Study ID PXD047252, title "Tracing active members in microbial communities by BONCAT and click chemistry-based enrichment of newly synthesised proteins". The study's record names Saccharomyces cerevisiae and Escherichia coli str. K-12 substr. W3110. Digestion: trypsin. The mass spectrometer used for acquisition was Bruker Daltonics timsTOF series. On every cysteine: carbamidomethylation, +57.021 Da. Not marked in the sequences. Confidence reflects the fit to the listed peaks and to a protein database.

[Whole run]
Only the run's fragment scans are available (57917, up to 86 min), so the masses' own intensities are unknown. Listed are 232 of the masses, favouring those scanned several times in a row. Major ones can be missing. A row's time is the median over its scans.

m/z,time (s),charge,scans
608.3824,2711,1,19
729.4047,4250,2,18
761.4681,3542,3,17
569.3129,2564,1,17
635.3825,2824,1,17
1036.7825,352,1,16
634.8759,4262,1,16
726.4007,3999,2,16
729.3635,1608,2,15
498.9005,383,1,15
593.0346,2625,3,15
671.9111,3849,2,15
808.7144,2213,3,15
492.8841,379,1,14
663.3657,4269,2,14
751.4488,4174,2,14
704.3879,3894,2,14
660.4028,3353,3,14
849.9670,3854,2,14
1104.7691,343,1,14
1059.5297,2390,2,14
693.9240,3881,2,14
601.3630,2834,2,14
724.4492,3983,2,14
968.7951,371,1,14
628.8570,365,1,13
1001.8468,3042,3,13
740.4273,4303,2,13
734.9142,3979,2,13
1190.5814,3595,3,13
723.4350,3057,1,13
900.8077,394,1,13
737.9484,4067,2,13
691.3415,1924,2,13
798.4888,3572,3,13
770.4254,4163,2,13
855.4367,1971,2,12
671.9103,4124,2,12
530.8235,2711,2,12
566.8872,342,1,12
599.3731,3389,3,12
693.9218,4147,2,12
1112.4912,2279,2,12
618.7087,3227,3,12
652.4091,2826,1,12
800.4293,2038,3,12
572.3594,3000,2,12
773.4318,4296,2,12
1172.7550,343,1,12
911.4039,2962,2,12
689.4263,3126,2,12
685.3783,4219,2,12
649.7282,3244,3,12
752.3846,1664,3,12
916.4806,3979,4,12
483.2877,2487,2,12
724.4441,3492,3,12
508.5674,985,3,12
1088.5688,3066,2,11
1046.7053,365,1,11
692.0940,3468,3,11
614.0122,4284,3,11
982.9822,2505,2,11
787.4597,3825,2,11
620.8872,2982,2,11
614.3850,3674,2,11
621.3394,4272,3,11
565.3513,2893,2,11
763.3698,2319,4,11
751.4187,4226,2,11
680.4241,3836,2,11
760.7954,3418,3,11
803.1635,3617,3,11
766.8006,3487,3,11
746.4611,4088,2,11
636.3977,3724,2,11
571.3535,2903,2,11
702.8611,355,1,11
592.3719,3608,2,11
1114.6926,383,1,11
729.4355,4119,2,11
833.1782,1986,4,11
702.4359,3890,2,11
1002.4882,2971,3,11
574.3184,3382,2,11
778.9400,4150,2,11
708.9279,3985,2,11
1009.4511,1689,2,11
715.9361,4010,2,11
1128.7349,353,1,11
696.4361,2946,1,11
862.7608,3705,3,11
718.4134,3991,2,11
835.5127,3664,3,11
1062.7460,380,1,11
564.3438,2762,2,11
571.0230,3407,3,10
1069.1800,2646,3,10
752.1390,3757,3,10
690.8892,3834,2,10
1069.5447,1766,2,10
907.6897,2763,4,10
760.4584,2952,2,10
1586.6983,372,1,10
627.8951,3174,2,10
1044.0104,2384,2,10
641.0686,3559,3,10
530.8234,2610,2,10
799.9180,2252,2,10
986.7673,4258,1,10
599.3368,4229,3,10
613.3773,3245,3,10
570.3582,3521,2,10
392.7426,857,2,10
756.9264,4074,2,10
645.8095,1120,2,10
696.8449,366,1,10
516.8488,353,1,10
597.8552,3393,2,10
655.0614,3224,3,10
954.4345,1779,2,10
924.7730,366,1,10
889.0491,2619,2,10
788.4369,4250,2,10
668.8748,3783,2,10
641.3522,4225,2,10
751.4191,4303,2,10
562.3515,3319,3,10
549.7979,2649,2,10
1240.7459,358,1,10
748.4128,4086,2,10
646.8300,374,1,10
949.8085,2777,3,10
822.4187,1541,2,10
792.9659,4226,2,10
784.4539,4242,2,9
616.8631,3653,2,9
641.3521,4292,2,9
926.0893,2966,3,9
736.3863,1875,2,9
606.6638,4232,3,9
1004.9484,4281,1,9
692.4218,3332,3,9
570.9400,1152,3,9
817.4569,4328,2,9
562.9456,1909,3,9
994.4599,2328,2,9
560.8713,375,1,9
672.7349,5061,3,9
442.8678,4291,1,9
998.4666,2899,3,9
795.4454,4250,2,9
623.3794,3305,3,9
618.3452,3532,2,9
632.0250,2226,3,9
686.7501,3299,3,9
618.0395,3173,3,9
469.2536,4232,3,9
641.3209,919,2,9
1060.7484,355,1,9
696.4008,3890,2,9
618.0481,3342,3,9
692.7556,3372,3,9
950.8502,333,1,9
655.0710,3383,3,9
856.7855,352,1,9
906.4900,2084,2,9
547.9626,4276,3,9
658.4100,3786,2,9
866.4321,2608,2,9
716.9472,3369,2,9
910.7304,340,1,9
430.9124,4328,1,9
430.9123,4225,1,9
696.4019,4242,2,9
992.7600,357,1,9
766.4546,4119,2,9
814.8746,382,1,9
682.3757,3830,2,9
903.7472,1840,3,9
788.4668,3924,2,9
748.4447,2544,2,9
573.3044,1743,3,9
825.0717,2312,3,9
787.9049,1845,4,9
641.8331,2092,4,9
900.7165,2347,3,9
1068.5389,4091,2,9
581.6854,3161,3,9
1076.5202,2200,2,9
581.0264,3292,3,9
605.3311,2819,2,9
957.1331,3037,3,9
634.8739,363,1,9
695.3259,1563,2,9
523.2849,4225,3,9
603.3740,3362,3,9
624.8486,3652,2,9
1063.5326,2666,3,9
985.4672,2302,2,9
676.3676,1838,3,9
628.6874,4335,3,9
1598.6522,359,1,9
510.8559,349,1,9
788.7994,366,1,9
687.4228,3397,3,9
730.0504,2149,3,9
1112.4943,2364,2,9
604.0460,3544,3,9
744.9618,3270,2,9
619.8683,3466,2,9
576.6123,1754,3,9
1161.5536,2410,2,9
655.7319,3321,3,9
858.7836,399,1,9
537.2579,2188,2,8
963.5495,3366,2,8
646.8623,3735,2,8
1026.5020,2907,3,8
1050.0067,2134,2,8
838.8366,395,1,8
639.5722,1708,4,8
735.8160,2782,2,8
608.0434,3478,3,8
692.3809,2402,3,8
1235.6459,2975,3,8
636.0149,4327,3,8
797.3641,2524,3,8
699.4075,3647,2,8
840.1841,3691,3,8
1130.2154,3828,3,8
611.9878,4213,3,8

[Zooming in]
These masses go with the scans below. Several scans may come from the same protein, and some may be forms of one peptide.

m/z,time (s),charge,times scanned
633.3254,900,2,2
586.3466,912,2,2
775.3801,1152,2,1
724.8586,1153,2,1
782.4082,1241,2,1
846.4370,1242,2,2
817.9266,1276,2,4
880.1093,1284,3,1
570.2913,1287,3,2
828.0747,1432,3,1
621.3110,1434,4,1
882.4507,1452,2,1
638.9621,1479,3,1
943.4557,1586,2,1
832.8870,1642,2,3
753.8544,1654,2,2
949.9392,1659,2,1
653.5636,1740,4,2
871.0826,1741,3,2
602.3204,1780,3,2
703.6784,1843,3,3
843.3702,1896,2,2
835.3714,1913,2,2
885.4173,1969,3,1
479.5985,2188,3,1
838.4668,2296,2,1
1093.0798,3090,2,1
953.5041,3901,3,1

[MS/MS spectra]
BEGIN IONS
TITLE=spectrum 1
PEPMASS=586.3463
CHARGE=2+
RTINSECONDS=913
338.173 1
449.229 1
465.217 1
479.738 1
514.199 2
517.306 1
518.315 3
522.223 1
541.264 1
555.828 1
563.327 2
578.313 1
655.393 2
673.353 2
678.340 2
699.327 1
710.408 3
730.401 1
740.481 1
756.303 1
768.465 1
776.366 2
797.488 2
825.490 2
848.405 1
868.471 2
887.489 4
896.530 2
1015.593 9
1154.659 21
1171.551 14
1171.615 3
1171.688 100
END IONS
Potential peptides:
- RKLQELGATR (confidence 0.90)
Fragment assignments: 517.31 is y5 | 655.39 is b5 | 768.47 is b6 | 825.49 is b7 | 887.49 is y8 | 896.53 is b8 | 1015.59 is y9 | 1171.69 is precursor

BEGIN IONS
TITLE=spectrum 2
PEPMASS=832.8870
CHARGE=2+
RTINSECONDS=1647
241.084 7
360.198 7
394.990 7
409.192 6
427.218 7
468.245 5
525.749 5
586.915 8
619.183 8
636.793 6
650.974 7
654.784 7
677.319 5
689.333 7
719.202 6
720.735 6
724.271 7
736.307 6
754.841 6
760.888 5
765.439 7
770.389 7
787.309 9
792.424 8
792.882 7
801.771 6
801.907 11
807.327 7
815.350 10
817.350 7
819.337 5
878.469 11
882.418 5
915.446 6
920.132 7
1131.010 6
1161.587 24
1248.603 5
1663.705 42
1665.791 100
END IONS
Potential peptides:
- GTEESPGEIELYQGR (confidence 0.85)
Fragment assignments: 360.20 is y3 | 689.33 is y12^2 | 787.31 is b8 | 878.47 is y7 | 1161.59 is y10

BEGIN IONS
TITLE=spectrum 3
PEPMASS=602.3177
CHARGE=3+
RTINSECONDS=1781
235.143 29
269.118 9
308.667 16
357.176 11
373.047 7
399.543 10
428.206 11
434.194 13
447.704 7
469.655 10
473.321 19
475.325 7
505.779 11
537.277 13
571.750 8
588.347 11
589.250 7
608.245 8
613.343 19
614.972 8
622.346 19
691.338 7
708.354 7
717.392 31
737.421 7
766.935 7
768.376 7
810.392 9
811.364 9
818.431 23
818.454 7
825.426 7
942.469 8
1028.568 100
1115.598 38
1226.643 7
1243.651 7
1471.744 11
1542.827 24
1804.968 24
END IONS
Potential peptides:
- YVADLQSPLTEDGKIR (confidence 0.99)
Fragment assignments: 235.14 is a2 | 357.18 is int DLQ | 473.32 is y4 | 505.78 is y9-H2O^2 | 588.35 is y5 | 622.35 is y11^2 | 717.39 is y6 | 818.43 is y7 | 1028.57 is y9 | 1115.60 is y10 | 1226.64 is y11-NH3 | 1243.65 is y11 | 1542.83 is y14

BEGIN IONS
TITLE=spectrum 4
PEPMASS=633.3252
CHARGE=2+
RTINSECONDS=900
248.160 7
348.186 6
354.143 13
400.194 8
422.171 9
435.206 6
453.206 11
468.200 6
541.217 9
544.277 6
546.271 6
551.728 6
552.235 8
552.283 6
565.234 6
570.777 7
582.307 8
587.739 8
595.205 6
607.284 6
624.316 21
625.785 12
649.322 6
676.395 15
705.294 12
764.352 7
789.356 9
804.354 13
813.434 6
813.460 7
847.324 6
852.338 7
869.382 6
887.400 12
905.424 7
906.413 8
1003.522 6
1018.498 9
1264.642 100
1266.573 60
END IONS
Potential peptides:
- ESHVHDVTITK (confidence 0.99)
Fragment assignments: 248.16 is y2 | 354.14 is b3 | 435.21 is b4-H2O | 453.21 is b4 | 624.32 is precursor-H2O^2 | 676.40 is y6 | 705.29 is b6 | 804.35 is b7 | 813.43 is y7 | 887.40 is b8-H2O | 905.42 is b8 | 1018.50 is b9

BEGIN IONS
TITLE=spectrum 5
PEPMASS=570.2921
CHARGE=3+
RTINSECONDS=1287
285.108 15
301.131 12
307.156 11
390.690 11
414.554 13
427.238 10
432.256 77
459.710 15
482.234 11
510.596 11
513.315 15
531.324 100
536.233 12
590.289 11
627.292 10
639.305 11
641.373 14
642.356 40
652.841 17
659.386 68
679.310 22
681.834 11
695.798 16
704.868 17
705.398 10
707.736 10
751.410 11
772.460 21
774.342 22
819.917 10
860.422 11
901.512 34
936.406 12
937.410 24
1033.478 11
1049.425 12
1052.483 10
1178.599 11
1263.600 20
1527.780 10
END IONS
Potential peptides:
- YHSKYEELQVTVGR (confidence 0.99)
Fragment assignments: 301.13 is b2 | 432.26 is y4 | 513.32 is y5-H2O | 531.32 is y5 | 639.31 is b10^2 | 641.37 is y6-H2O | 642.36 is y6-NH3 | 652.84 is y11-NH3^2 | 659.39 is y6 | 679.31 is b5 | 704.87 is y12^2 | 772.46 is y7 | 901.51 is y8 | 937.41 is b7 | 1033.48 is b8-NH3 | 1527.78 is y13-H2O

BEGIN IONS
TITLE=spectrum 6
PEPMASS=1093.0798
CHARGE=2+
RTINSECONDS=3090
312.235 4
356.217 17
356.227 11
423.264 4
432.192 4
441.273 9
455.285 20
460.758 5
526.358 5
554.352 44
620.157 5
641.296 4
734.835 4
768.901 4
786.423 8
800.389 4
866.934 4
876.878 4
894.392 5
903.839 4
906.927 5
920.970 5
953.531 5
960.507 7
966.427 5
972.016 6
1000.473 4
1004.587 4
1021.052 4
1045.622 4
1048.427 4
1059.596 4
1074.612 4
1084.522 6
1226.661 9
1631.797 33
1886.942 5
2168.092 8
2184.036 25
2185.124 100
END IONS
Potential peptides:
- IEIVVPDDIVDTCVDTIIR (confidence 0.60)
Fragment assignments: 356.22 is b3 | 455.29 is b4 | 526.36 is a5 | 554.35 is b5 | 972.02 is y17^2 | 1631.80 is y14 | 2185.12 is precursor

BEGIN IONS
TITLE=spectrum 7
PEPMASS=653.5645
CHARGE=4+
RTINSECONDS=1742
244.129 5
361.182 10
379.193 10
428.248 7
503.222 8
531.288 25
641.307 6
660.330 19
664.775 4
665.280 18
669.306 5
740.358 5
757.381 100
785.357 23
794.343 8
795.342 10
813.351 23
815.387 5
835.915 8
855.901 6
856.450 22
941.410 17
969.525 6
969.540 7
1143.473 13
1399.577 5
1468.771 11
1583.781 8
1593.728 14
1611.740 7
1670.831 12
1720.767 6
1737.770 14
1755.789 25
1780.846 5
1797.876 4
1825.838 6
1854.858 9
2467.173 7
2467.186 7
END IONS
Potential peptides:
- GSSDRYFQSDNAADKLVPEGIEGR (confidence 0.99)
Fragment assignments: 244.13 is int DK | 361.18 is y3 | 379.19 is y7^2 | 428.25 is int ADKL | 503.22 is b5 | 531.29 is y5 | 660.33 is y6 | 664.78 is b12^2 | 740.36 is y7-NH3 | 757.38 is y7 | 785.36 is a7 | 795.34 is b7-H2O | 813.35 is b7 | 835.92 is y16^2 | 856.45 is y8 | 941.41 is b8 | 969.54 is y9 | 1143.47 is b10 | 1399.58 is b13 | 1468.77 is y14 | 1670.83 is y16 | 1737.77 is b16-H2O | 1755.79 is b16 | 1854.86 is b17 | 2467.19 is y22

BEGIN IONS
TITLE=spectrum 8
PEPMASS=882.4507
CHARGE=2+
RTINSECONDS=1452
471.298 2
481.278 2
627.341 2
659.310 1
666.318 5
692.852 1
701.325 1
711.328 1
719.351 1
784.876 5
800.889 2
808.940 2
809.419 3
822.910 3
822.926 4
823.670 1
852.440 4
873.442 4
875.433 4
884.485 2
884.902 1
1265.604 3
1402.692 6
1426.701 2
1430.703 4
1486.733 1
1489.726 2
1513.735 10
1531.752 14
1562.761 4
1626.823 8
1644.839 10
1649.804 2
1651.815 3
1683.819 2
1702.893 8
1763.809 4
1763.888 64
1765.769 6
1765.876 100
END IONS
Potential peptides:
- ISGAGIQESHVHDVTIT (confidence 0.90)
Fragment assignments: 481.28 is b6-H2O | 627.34 is b7 | 666.32 is b13^2 | 822.93 is b16^2 | 873.44 is precursor-H2O^2 | 1265.60 is y11 | 1430.70 is b14 | 1489.73 is y14-NH3 | 1513.74 is b15-H2O | 1531.75 is b15 | 1626.82 is b16-H2O | 1644.84 is b16 | 1763.89 is precursor

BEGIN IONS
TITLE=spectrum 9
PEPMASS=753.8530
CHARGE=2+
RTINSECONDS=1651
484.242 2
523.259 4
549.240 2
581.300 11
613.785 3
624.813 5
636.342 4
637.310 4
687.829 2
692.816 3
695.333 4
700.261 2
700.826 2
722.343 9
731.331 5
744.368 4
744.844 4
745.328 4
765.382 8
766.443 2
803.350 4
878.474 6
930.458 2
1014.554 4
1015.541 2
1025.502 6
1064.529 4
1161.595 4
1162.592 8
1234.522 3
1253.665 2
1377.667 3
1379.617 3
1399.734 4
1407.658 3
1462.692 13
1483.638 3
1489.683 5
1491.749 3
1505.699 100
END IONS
Potential peptides:
- EESPGEIELYQGR (confidence 0.99)
Fragment assignments: 523.26 is y4 | 581.30 is y10^2 | 624.81 is y11^2 | 636.34 is y5 | 744.84 is precursor-H2O^2 | 765.38 is y6 | 878.47 is y7 | 1064.53 is y9 | 1161.60 is y10 | 1377.67 is y12

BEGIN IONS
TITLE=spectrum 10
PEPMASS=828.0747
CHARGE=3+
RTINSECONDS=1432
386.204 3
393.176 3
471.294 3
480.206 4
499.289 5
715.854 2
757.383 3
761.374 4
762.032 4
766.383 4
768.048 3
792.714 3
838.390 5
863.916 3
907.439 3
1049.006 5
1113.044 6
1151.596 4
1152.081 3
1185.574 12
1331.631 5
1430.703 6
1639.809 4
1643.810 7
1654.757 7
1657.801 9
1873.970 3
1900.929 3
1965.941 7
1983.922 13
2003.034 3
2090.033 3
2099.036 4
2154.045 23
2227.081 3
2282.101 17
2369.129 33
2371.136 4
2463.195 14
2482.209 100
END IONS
Potential peptides:
- ISGAGIQESHVHDVTITKESPNY (confidence 0.99)
Fragment assignments: 386.20 is b5 | 393.18 is y3 | 471.29 is a6 | 480.21 is y4 | 499.29 is b6 | 715.85 is b14^2 | 757.38 is b15-H2O^2 | 761.37 is y21^3 | 766.38 is b15^2 | 838.39 is y7 | 863.92 is y15^2 | 1049.01 is y18^2 | 1113.04 is y20^2 | 1151.60 is y10 | 1331.63 is b13 | 1430.70 is b14 | 1639.81 is y14 | 1873.97 is b18 | 1965.94 is y17-H2O | 1983.92 is y17 | 2003.03 is b19 | 2090.03 is b20 | 2154.05 is y19 | 2282.10 is y21 | 2369.13 is y22 | 2482.21 is precursor

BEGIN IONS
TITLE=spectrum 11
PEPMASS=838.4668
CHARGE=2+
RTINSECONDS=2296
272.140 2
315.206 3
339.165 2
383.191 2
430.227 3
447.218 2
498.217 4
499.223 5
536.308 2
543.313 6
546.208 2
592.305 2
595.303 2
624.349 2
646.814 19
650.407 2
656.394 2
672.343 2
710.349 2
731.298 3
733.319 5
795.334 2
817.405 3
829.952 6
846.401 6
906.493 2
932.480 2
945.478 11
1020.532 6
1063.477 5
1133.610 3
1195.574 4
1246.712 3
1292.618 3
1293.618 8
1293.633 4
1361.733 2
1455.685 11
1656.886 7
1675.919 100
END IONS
Potential peptides:
- SKVDLLNQEIEFLK (confidence 0.90)
Fragment assignments: 315.21 is b3 | 430.23 is b4 | 536.31 is y4 | 543.31 is b5 | 656.39 is b6 | 829.95 is precursor-NH3^2 | 906.49 is y7 | 1020.53 is y8 | 1133.61 is y9 | 1246.71 is y10 | 1361.73 is y11 | 1675.92 is precursor

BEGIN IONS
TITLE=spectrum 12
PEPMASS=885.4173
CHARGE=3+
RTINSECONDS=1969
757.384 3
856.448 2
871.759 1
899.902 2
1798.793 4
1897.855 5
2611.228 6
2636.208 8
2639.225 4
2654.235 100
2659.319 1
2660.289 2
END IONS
Potential peptides:
- [Carbamyl]-GSSDRYFQSDNAADKLVPEGIEGR (confidence 0.30)
Fragment assignments: 757.38 is y7 | 856.45 is y8 | 899.90 is b16^2 | 1798.79 is b16 | 1897.86 is b17 | 2654.24 is precursor

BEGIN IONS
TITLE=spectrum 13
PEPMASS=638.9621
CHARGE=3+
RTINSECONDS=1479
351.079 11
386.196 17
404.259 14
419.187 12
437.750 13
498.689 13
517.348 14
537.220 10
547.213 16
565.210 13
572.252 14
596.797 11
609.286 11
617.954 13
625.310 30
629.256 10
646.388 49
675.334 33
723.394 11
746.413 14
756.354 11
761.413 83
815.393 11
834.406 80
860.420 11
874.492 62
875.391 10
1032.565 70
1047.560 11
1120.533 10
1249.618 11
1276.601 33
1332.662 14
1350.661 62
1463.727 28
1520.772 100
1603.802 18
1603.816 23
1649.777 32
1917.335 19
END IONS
Potential peptides:
- SCM[Oxidation]GLTGCGTIDELRTK (confidence 0.99)
Fragment assignments: 404.26 is y3 | 437.75 is y7^2 | 517.35 is y4 | 565.21 is b5 | 596.80 is y10^2 | 625.31 is y11^2 | 646.39 is y5 | 761.41 is y6 | 834.41 is y15^2 | 874.49 is y7 | 1032.57 is y9 | 1249.62 is y11 | 1332.66 is y12-H2O | 1350.66 is y12 | 1463.73 is y13 | 1520.77 is y14 | 1603.80 is y15-CH4SO | 1649.78 is y15-H2O

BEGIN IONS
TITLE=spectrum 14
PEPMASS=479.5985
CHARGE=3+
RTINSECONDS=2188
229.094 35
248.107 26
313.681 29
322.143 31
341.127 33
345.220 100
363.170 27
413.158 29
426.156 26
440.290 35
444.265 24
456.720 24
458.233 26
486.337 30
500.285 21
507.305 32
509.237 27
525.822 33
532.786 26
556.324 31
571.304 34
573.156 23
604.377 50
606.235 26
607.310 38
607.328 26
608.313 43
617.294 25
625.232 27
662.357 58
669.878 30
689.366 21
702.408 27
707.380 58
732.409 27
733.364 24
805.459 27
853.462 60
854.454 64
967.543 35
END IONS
Potential peptides:
- IGDGKIFVFDVAR (confidence 0.90)
Fragment assignments: 345.22 is y3 | 607.33 is y5 | 662.36 is y12^2 | 689.37 is y6-NH3 | 853.46 is y7

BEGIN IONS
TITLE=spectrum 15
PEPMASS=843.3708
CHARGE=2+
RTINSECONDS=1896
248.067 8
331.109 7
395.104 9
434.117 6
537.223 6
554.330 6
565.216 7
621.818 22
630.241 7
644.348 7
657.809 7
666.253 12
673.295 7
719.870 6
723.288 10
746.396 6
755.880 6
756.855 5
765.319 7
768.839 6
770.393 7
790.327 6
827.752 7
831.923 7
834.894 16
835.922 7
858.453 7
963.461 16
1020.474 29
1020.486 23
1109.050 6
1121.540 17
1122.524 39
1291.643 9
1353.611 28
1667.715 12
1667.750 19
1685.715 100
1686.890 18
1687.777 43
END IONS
Compared with scan 13, the neutral mass is about 229.14 Da lighter. Recurring here: scan 13's b5. Shifted by that mass: scan 13's y11 to 1020.47 (y9 here), y12 to 1121.54 (y10 here), y14 to 1291.64 (y12 here).
Potential peptides:
- SCM[Oxidation]GLTGCGTIDELR (confidence 0.90)
Fragment assignments: 248.07 is b2 | 331.11 is b3-CH4SO | 395.10 is b3 | 434.12 is b4-H2O | 565.22 is b5 | 666.25 is b6 | 723.29 is b7 | 746.40 is y6 | 963.46 is y8 | 1020.47 is y9 | 1121.54 is y10 | 1291.64 is y12

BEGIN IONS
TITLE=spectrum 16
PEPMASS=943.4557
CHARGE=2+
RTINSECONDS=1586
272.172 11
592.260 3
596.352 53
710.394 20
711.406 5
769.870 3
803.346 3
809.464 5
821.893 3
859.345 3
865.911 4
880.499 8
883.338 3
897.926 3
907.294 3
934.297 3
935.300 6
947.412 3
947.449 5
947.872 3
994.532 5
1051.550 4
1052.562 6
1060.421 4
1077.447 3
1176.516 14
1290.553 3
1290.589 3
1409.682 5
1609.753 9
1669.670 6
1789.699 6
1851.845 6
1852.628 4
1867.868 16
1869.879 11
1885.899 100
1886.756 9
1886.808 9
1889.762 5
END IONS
Potential peptides:
- YIAEDNEGNAVNPNLPR (confidence 0.99)
Fragment assignments: 272.17 is y2 | 592.26 is b5 | 596.35 is y5 | 710.39 is y6 | 769.87 is y14^2 | 809.46 is y7 | 880.50 is y8 | 994.53 is y9 | 1060.42 is b10-NH3 | 1077.45 is b10 | 1176.52 is b11 | 1290.55 is b12 | 1409.68 is y13 | 1609.75 is y15 | 1885.90 is precursor

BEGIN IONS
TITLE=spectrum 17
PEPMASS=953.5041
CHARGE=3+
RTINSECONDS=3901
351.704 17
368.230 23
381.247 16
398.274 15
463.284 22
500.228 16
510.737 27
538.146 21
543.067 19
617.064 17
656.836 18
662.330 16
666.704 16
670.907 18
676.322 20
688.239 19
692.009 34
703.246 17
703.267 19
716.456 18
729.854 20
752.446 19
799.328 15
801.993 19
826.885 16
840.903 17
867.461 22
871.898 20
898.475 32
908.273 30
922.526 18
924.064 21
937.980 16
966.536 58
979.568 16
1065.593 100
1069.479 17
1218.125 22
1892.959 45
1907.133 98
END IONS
Potential peptides:
- AAGLLPLGVEGENSADWIVVDLGDVIVH (confidence 0.60)
Fragment assignments: 368.23 is y3 | 867.46 is y8 | 966.54 is y9 | 1065.59 is y10 | 1892.96 is b19

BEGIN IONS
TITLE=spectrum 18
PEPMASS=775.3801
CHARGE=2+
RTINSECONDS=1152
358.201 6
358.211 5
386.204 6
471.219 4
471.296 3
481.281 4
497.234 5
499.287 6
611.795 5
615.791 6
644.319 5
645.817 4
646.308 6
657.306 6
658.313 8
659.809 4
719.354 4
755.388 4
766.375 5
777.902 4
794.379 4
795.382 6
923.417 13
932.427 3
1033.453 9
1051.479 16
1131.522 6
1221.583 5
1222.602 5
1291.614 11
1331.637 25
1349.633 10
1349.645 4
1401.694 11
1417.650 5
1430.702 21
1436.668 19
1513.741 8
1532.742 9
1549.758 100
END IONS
Relative to scan 10, this peptide measures about 932.46 Da lighter. Recurring here: that scan's b5, b6, b13 and b14. Shifted by that mass: that scan's y17 to 1051.48 (y9 here), y19 to 1221.58 (y11 here), y21 to 1349.65 (y13 here), y22 to 1436.67 (y14 here).
Potential peptides:
- ISGAGIQESHVHDVT (confidence 0.99)
Fragment assignments: 358.21 is a5 | 386.20 is b5 | 471.22 is y4 | 481.28 is b6-H2O | 499.29 is b6 | 766.38 is precursor-H2O^2 | 794.38 is y7 | 923.42 is y8 | 1051.48 is y9 | 1221.58 is y11 | 1331.64 is b13 | 1349.65 is y13 | 1430.70 is b14 | 1436.67 is y14 | 1549.76 is precursor

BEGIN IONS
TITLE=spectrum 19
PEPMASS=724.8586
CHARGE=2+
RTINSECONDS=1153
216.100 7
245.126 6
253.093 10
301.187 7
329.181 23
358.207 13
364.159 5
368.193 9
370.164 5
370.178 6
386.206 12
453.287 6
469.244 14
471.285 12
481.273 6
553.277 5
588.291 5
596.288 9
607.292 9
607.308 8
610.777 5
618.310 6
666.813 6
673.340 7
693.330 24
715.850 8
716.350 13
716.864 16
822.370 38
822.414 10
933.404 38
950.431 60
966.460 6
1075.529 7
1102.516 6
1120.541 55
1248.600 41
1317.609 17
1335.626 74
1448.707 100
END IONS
Against scan 18, the neutral mass is about 101.04 Da lighter. Recurring here: scan 18's b5. Shifted by that mass: that scan's y4 to 370.18 (y3 here), y7 to 693.33 (y6 here), y8 to 822.37 (y7 here), y9 to 950.43 (y8 here), y11 to 1120.54 (y10 here).
Potential peptides:
- ISGAGIQESHVHDV (confidence 0.99)
Fragment assignments: 253.09 is int HD | 301.19 is a4 | 329.18 is b4 | 358.21 is a5 | 368.19 is b5-H2O | 370.18 is y3 | 386.21 is b5 | 469.24 is y4 | 481.27 is b6-H2O | 588.29 is y5-H2O | 596.29 is y11^2 | 693.33 is y6 | 715.85 is precursor-H2O^2 | 716.35 is precursor-NH3^2 | 822.37 is y7 | 933.40 is y8-NH3 | 950.43 is y8 | 1102.52 is y10-H2O | 1120.54 is y10 | 1248.60 is y12 | 1317.61 is y13-H2O | 1335.63 is y13 | 1448.71 is precursor

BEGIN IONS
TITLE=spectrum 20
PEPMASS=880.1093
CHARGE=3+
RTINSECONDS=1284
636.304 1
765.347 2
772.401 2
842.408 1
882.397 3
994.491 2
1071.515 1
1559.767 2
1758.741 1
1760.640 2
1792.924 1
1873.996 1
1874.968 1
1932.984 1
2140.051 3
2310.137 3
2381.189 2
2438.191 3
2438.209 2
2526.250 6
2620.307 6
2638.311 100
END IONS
Compared with scan 10, the neutral mass is about 156.10 Da heavier. Recurring here: scan 10's b18. Moved by the same mass: that scan's y4 to 636.30 (y5 here), y7 to 994.49 (y8 here), y17 to 2140.05 (y18 here), y19 to 2310.14 (y20 here), y21 to 2438.21 (y22 here).
Potential peptides:
- ISGAGIQESHVHDVTITKESPNYR (confidence 0.90)
Fragment assignments: 636.30 is y5 | 765.35 is y6 | 842.41 is y23^3 | 994.49 is y8 | 1559.77 is y13 | 1874.00 is b18 | 2140.05 is y18 | 2310.14 is y20 | 2381.19 is y21 | 2438.21 is y22 | 2638.31 is precursor

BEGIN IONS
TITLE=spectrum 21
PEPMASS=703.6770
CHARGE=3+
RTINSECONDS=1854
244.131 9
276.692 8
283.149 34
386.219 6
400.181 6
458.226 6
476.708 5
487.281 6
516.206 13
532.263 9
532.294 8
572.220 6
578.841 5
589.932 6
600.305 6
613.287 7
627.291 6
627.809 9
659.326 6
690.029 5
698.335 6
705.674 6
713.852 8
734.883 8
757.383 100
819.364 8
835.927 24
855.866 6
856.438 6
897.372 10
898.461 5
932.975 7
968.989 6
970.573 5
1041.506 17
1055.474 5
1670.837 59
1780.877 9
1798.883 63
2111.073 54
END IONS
Relative to scan 7, this peptide measures about 502.22 Da lighter. The peaks in common include scan 7's y7, y8, y16 and y16^2. Moved by the same mass: that scan's b13 to 897.37 (b8 here).
Potential peptides:
- YFQSDNAADKLVPEGIEGR (confidence 0.90)
Fragment assignments: 283.15 is a2 | 600.31 is y17^3 | 627.29 is b11^2 | 734.88 is y14^2 | 757.38 is y7 | 835.93 is y16^2 | 856.44 is y8 | 897.37 is b8 | 1670.84 is y16 | 1780.88 is y17-H2O | 1798.88 is y17

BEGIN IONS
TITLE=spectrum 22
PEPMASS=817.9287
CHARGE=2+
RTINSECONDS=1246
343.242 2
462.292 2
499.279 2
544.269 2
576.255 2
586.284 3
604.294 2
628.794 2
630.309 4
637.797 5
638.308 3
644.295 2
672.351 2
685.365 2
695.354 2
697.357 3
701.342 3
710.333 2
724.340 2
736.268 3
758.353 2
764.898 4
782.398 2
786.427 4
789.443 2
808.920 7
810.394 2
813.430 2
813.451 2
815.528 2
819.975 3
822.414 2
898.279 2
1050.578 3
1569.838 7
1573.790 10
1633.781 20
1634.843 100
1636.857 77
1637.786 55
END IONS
Potential peptides:
- AGIQESHVHDVTITK (confidence 0.75)
Fragment assignments: 462.29 is y4 | 586.28 is b6 | 697.36 is y12^2 | 808.92 is precursor-H2O^2 | 813.45 is y7 | 822.41 is b8 | 1634.84 is precursor

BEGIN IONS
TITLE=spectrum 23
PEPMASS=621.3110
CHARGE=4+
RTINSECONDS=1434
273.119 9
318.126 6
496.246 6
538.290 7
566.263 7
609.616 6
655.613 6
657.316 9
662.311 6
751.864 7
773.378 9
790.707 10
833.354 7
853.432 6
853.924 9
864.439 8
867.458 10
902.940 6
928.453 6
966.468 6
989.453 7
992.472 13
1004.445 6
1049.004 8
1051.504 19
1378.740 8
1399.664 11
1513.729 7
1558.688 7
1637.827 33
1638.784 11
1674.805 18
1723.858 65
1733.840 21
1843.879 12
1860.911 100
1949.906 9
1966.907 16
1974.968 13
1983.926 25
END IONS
Potential peptides:
- ISGAGIQESHVHDVTITKESPNY (confidence 0.60)
Fragment assignments: 657.32 is b13-H2O^2 | 751.86 is y13^2 | 864.44 is b17-H2O^2 | 928.45 is y16^2 | 992.47 is y17^2 | 1049.00 is y18^2 | 1513.73 is b15-H2O | 1966.91 is y17-NH3 | 1983.93 is y17

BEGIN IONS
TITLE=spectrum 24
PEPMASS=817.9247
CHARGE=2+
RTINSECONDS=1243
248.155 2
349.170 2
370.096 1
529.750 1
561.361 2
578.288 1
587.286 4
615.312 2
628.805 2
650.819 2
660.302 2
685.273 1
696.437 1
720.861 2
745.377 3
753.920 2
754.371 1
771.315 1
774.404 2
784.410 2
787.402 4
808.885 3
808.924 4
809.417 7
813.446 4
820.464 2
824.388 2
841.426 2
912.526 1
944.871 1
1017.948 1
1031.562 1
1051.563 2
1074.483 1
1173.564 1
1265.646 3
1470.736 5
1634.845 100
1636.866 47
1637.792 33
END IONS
Potential peptides:
- AGIQESHVHDVTITK (confidence 0.90)
Fragment assignments: 561.36 is y5 | 587.29 is b11^2 | 628.81 is b12-H2O^2 | 745.38 is y13-NH3^2 | 808.92 is precursor-H2O^2 | 809.42 is precursor-NH3^2 | 813.45 is y7 | 1031.56 is y9-H2O | 1173.56 is b11 | 1265.65 is y11 | 1470.74 is b14-H2O | 1634.85 is precursor

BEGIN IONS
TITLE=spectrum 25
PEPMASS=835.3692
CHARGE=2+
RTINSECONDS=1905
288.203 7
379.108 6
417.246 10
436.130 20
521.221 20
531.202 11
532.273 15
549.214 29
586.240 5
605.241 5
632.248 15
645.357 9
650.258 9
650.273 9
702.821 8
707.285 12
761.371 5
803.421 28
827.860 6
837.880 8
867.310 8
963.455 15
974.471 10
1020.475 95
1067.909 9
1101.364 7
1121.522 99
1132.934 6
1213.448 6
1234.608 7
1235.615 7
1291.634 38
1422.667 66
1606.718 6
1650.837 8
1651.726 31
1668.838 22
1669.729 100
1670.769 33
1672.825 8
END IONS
Against scan 15, the neutral mass is about 16.00 Da lighter. Shared peaks include that scan's y8, y9, y10 and y12. Shifted by that mass: scan 15's b3 to 379.11, b5 to 549.21, b6 to 650.26, b7 to 707.29.
Potential peptides:
- SCMGLTGCGTIDELR (confidence 0.99)
Fragment assignments: 288.20 is y2 | 379.11 is b3 | 417.25 is y3 | 436.13 is b4 | 521.22 is a5 | 531.20 is b5-H2O | 532.27 is y4 | 549.21 is b5 | 632.25 is b6-H2O | 645.36 is y5 | 650.26 is b6 | 702.82 is y13-H2O^2 | 707.29 is b7 | 803.42 is y7 | 867.31 is b8 | 963.46 is y8 | 1020.48 is y9 | 1121.52 is y10 | 1234.61 is y11 | 1235.62 is y11 iso1 | 1291.63 is y12 | 1422.67 is y13 | 1669.73 is precursor

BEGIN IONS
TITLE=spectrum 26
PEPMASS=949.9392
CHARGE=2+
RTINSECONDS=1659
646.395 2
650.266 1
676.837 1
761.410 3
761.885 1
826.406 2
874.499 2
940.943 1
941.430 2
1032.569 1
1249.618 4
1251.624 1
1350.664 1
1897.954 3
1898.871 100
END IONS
Against scan 13, this peptide measures about 16.00 Da lighter. Recurring here: that scan's y5, y6, y7, y9, y11 and y12. Moved by the same mass, divided by the ion's charge: scan 13's y15^2 to 826.41.
Potential peptides:
- SCMGLTGCGTIDELRTK (confidence 0.90)
Fragment assignments: 646.40 is y5 | 650.27 is b6 | 761.41 is y6 | 826.41 is y15^2 | 874.50 is y7 | 940.94 is precursor-H2O^2 | 941.43 is precursor-NH3^2 | 1032.57 is y9 | 1249.62 is y11 | 1350.66 is y12 | 1898.87 is precursor

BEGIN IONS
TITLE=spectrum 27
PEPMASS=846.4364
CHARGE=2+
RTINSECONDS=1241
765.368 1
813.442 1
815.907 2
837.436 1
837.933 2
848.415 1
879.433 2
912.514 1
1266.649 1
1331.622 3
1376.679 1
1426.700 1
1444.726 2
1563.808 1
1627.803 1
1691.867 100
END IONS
Relative to scan 4, this peptide measures about 426.22 Da heavier. Recurring here: that scan's y7. Shifted by that mass: scan 4's b4 to 879.43 (b9 here), b8 to 1331.62 (b13 here), b9 to 1444.73 (b14 here).
Potential peptides:
- GAGIQESHVHDVTITK (confidence 0.90)
Fragment assignments: 813.44 is y7 | 837.44 is precursor-H2O^2 | 837.93 is precursor-NH3^2 | 879.43 is b9 | 912.51 is y8 | 1331.62 is b13 | 1376.68 is y12-NH3 | 1426.70 is b14-H2O | 1444.73 is b14 | 1563.81 is y14 | 1691.87 is precursor

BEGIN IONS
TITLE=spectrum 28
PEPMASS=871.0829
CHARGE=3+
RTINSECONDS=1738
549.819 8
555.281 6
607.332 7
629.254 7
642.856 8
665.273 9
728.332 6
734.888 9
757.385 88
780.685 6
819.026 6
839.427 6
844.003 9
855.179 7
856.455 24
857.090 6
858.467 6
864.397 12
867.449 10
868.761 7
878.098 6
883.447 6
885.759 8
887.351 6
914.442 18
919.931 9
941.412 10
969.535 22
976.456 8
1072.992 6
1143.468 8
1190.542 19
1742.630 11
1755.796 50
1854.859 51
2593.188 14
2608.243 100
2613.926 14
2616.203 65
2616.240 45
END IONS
Same neutral mass as scan 7, at another charge and at about the same time. Recurring here: that scan's b8, b10, b16, b17, y7, y8 and y9.
Potential peptides:
- GSSDRYFQSDNAADKLVPEGIEGR (confidence 0.90)
Fragment assignments: 629.25 is b11^2 | 734.89 is y14^2 | 757.39 is y7 | 839.43 is y8-NH3 | 856.46 is y8 | 941.41 is b8 | 969.54 is y9 | 976.46 is b18^2 | 1143.47 is b10 | 1190.54 is b22^2 | 1755.80 is b16 | 1854.86 is b17

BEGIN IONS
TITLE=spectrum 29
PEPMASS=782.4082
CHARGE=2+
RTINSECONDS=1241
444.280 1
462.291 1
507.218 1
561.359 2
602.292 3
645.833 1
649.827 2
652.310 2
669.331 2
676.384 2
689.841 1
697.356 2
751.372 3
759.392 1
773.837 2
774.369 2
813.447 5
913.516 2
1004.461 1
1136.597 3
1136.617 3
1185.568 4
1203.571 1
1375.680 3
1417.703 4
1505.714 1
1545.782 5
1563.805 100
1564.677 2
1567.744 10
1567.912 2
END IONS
Relative to scan 27, this peptide measures about 128.06 Da lighter. The peaks in common include that scan's y7. Shifted by that mass: scan 27's b9 to 751.37 (b7 here), b13 to 1203.57 (b11 here).
Potential peptides:
- GIQESHVHDVTITK (confidence 0.99)
Fragment assignments: 444.28 is y4-H2O | 462.29 is y4 | 561.36 is y5 | 602.29 is b11^2 | 649.83 is b12-H2O^2 | 652.31 is b6 | 676.38 is y6 | 697.36 is y12^2 | 751.37 is b7 | 813.45 is y7 | 1136.60 is y10 | 1185.57 is b11-H2O | 1203.57 is b11 | 1417.70 is b13 | 1563.81 is precursor

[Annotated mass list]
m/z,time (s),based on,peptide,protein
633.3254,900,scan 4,ESHVHDVTITK,guaB
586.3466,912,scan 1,RKLQELGATR,rplR
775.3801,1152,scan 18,ISGAGIQESHVHDVT,guaB
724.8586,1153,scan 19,ISGAGIQESHVHDV,guaB
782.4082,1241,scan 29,GIQESHVHDVTITK,guaB
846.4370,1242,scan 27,GAGIQESHVHDVTITK,guaB
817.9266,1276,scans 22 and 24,AGIQESHVHDVTITK,guaB
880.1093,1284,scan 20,ISGAGIQESHVHDVTITKESPNYR,guaB
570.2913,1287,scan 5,YHSKYEELQVTVGR,"KRT2 of Homo sapiens (or a close relative), a contaminant"
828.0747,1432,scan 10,ISGAGIQESHVHDVTITKESPNY,guaB
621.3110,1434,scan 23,ISGAGIQESHVHDVTITKESPNY (uncertain),"guaB, if the peptide is right"
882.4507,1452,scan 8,ISGAGIQESHVHDVTIT,guaB
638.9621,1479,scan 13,SCM[Oxidation]GLTGCGTIDELRTK,guaB
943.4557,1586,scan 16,YIAEDNEGNAVNPNLPR,fhuE
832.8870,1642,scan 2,GTEESPGEIELYQGR,guaB
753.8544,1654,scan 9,EESPGEIELYQGR,guaB
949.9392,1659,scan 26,SCMGLTGCGTIDELRTK,guaB
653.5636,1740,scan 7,GSSDRYFQSDNAADKLVPEGIEGR,guaB
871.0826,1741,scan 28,GSSDRYFQSDNAADKLVPEGIEGR,guaB
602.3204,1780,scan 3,YVADLQSPLTEDGKIR,fhuE
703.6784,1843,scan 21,YFQSDNAADKLVPEGIEGR,guaB
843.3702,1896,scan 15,SCM[Oxidation]GLTGCGTIDELR,guaB
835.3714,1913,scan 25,SCMGLTGCGTIDELR,guaB
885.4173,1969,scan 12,[Carbamyl]-GSSDRYFQSDNAADKLVPEGIEGR (only a guess),"guaB, if the peptide is right"
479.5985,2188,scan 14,IGDGKIFVFDVAR,glnB
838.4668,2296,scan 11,SKVDLLNQEIEFLK,"KRT2 of Homo sapiens (or a close relative), a contaminant"
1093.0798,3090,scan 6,IEIVVPDDIVDTCVDTIIR (uncertain),"glnB, if the peptide is right"
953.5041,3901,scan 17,AAGLLPLGVEGENSADWIVVDLGDVIVH (uncertain),"rsfS, if the peptide is right"

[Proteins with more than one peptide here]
- Scans 2, 4, 7, 8, 9, 10, 13, 15, 18, 19, 20, 21, 24, 25, 26, 27, 28 and 29: 15 peptides of Inosine-5'-monophosphate dehydrogenase (guaB, P0ADG8). These scans cover residues 366-380, 397-420, 440-456 and 462-485 of its 488 residues. Scans 12, 22 and 23 may belong here too.
- Scans 3 and 16: 2 peptides of Hydroxamate siderophore receptor FhuE (fhuE, P16869). These scans cover residues 206-221 and 613-629 of its 729 residues.
- Scans 5 and 11: 2 peptides of Keratin, type II cytoskeletal 2 epidermal (KRT2, P35908, Homo sapiens), a common contaminant. These scans cover residues 301-314 and 371-384 of its 639 residues.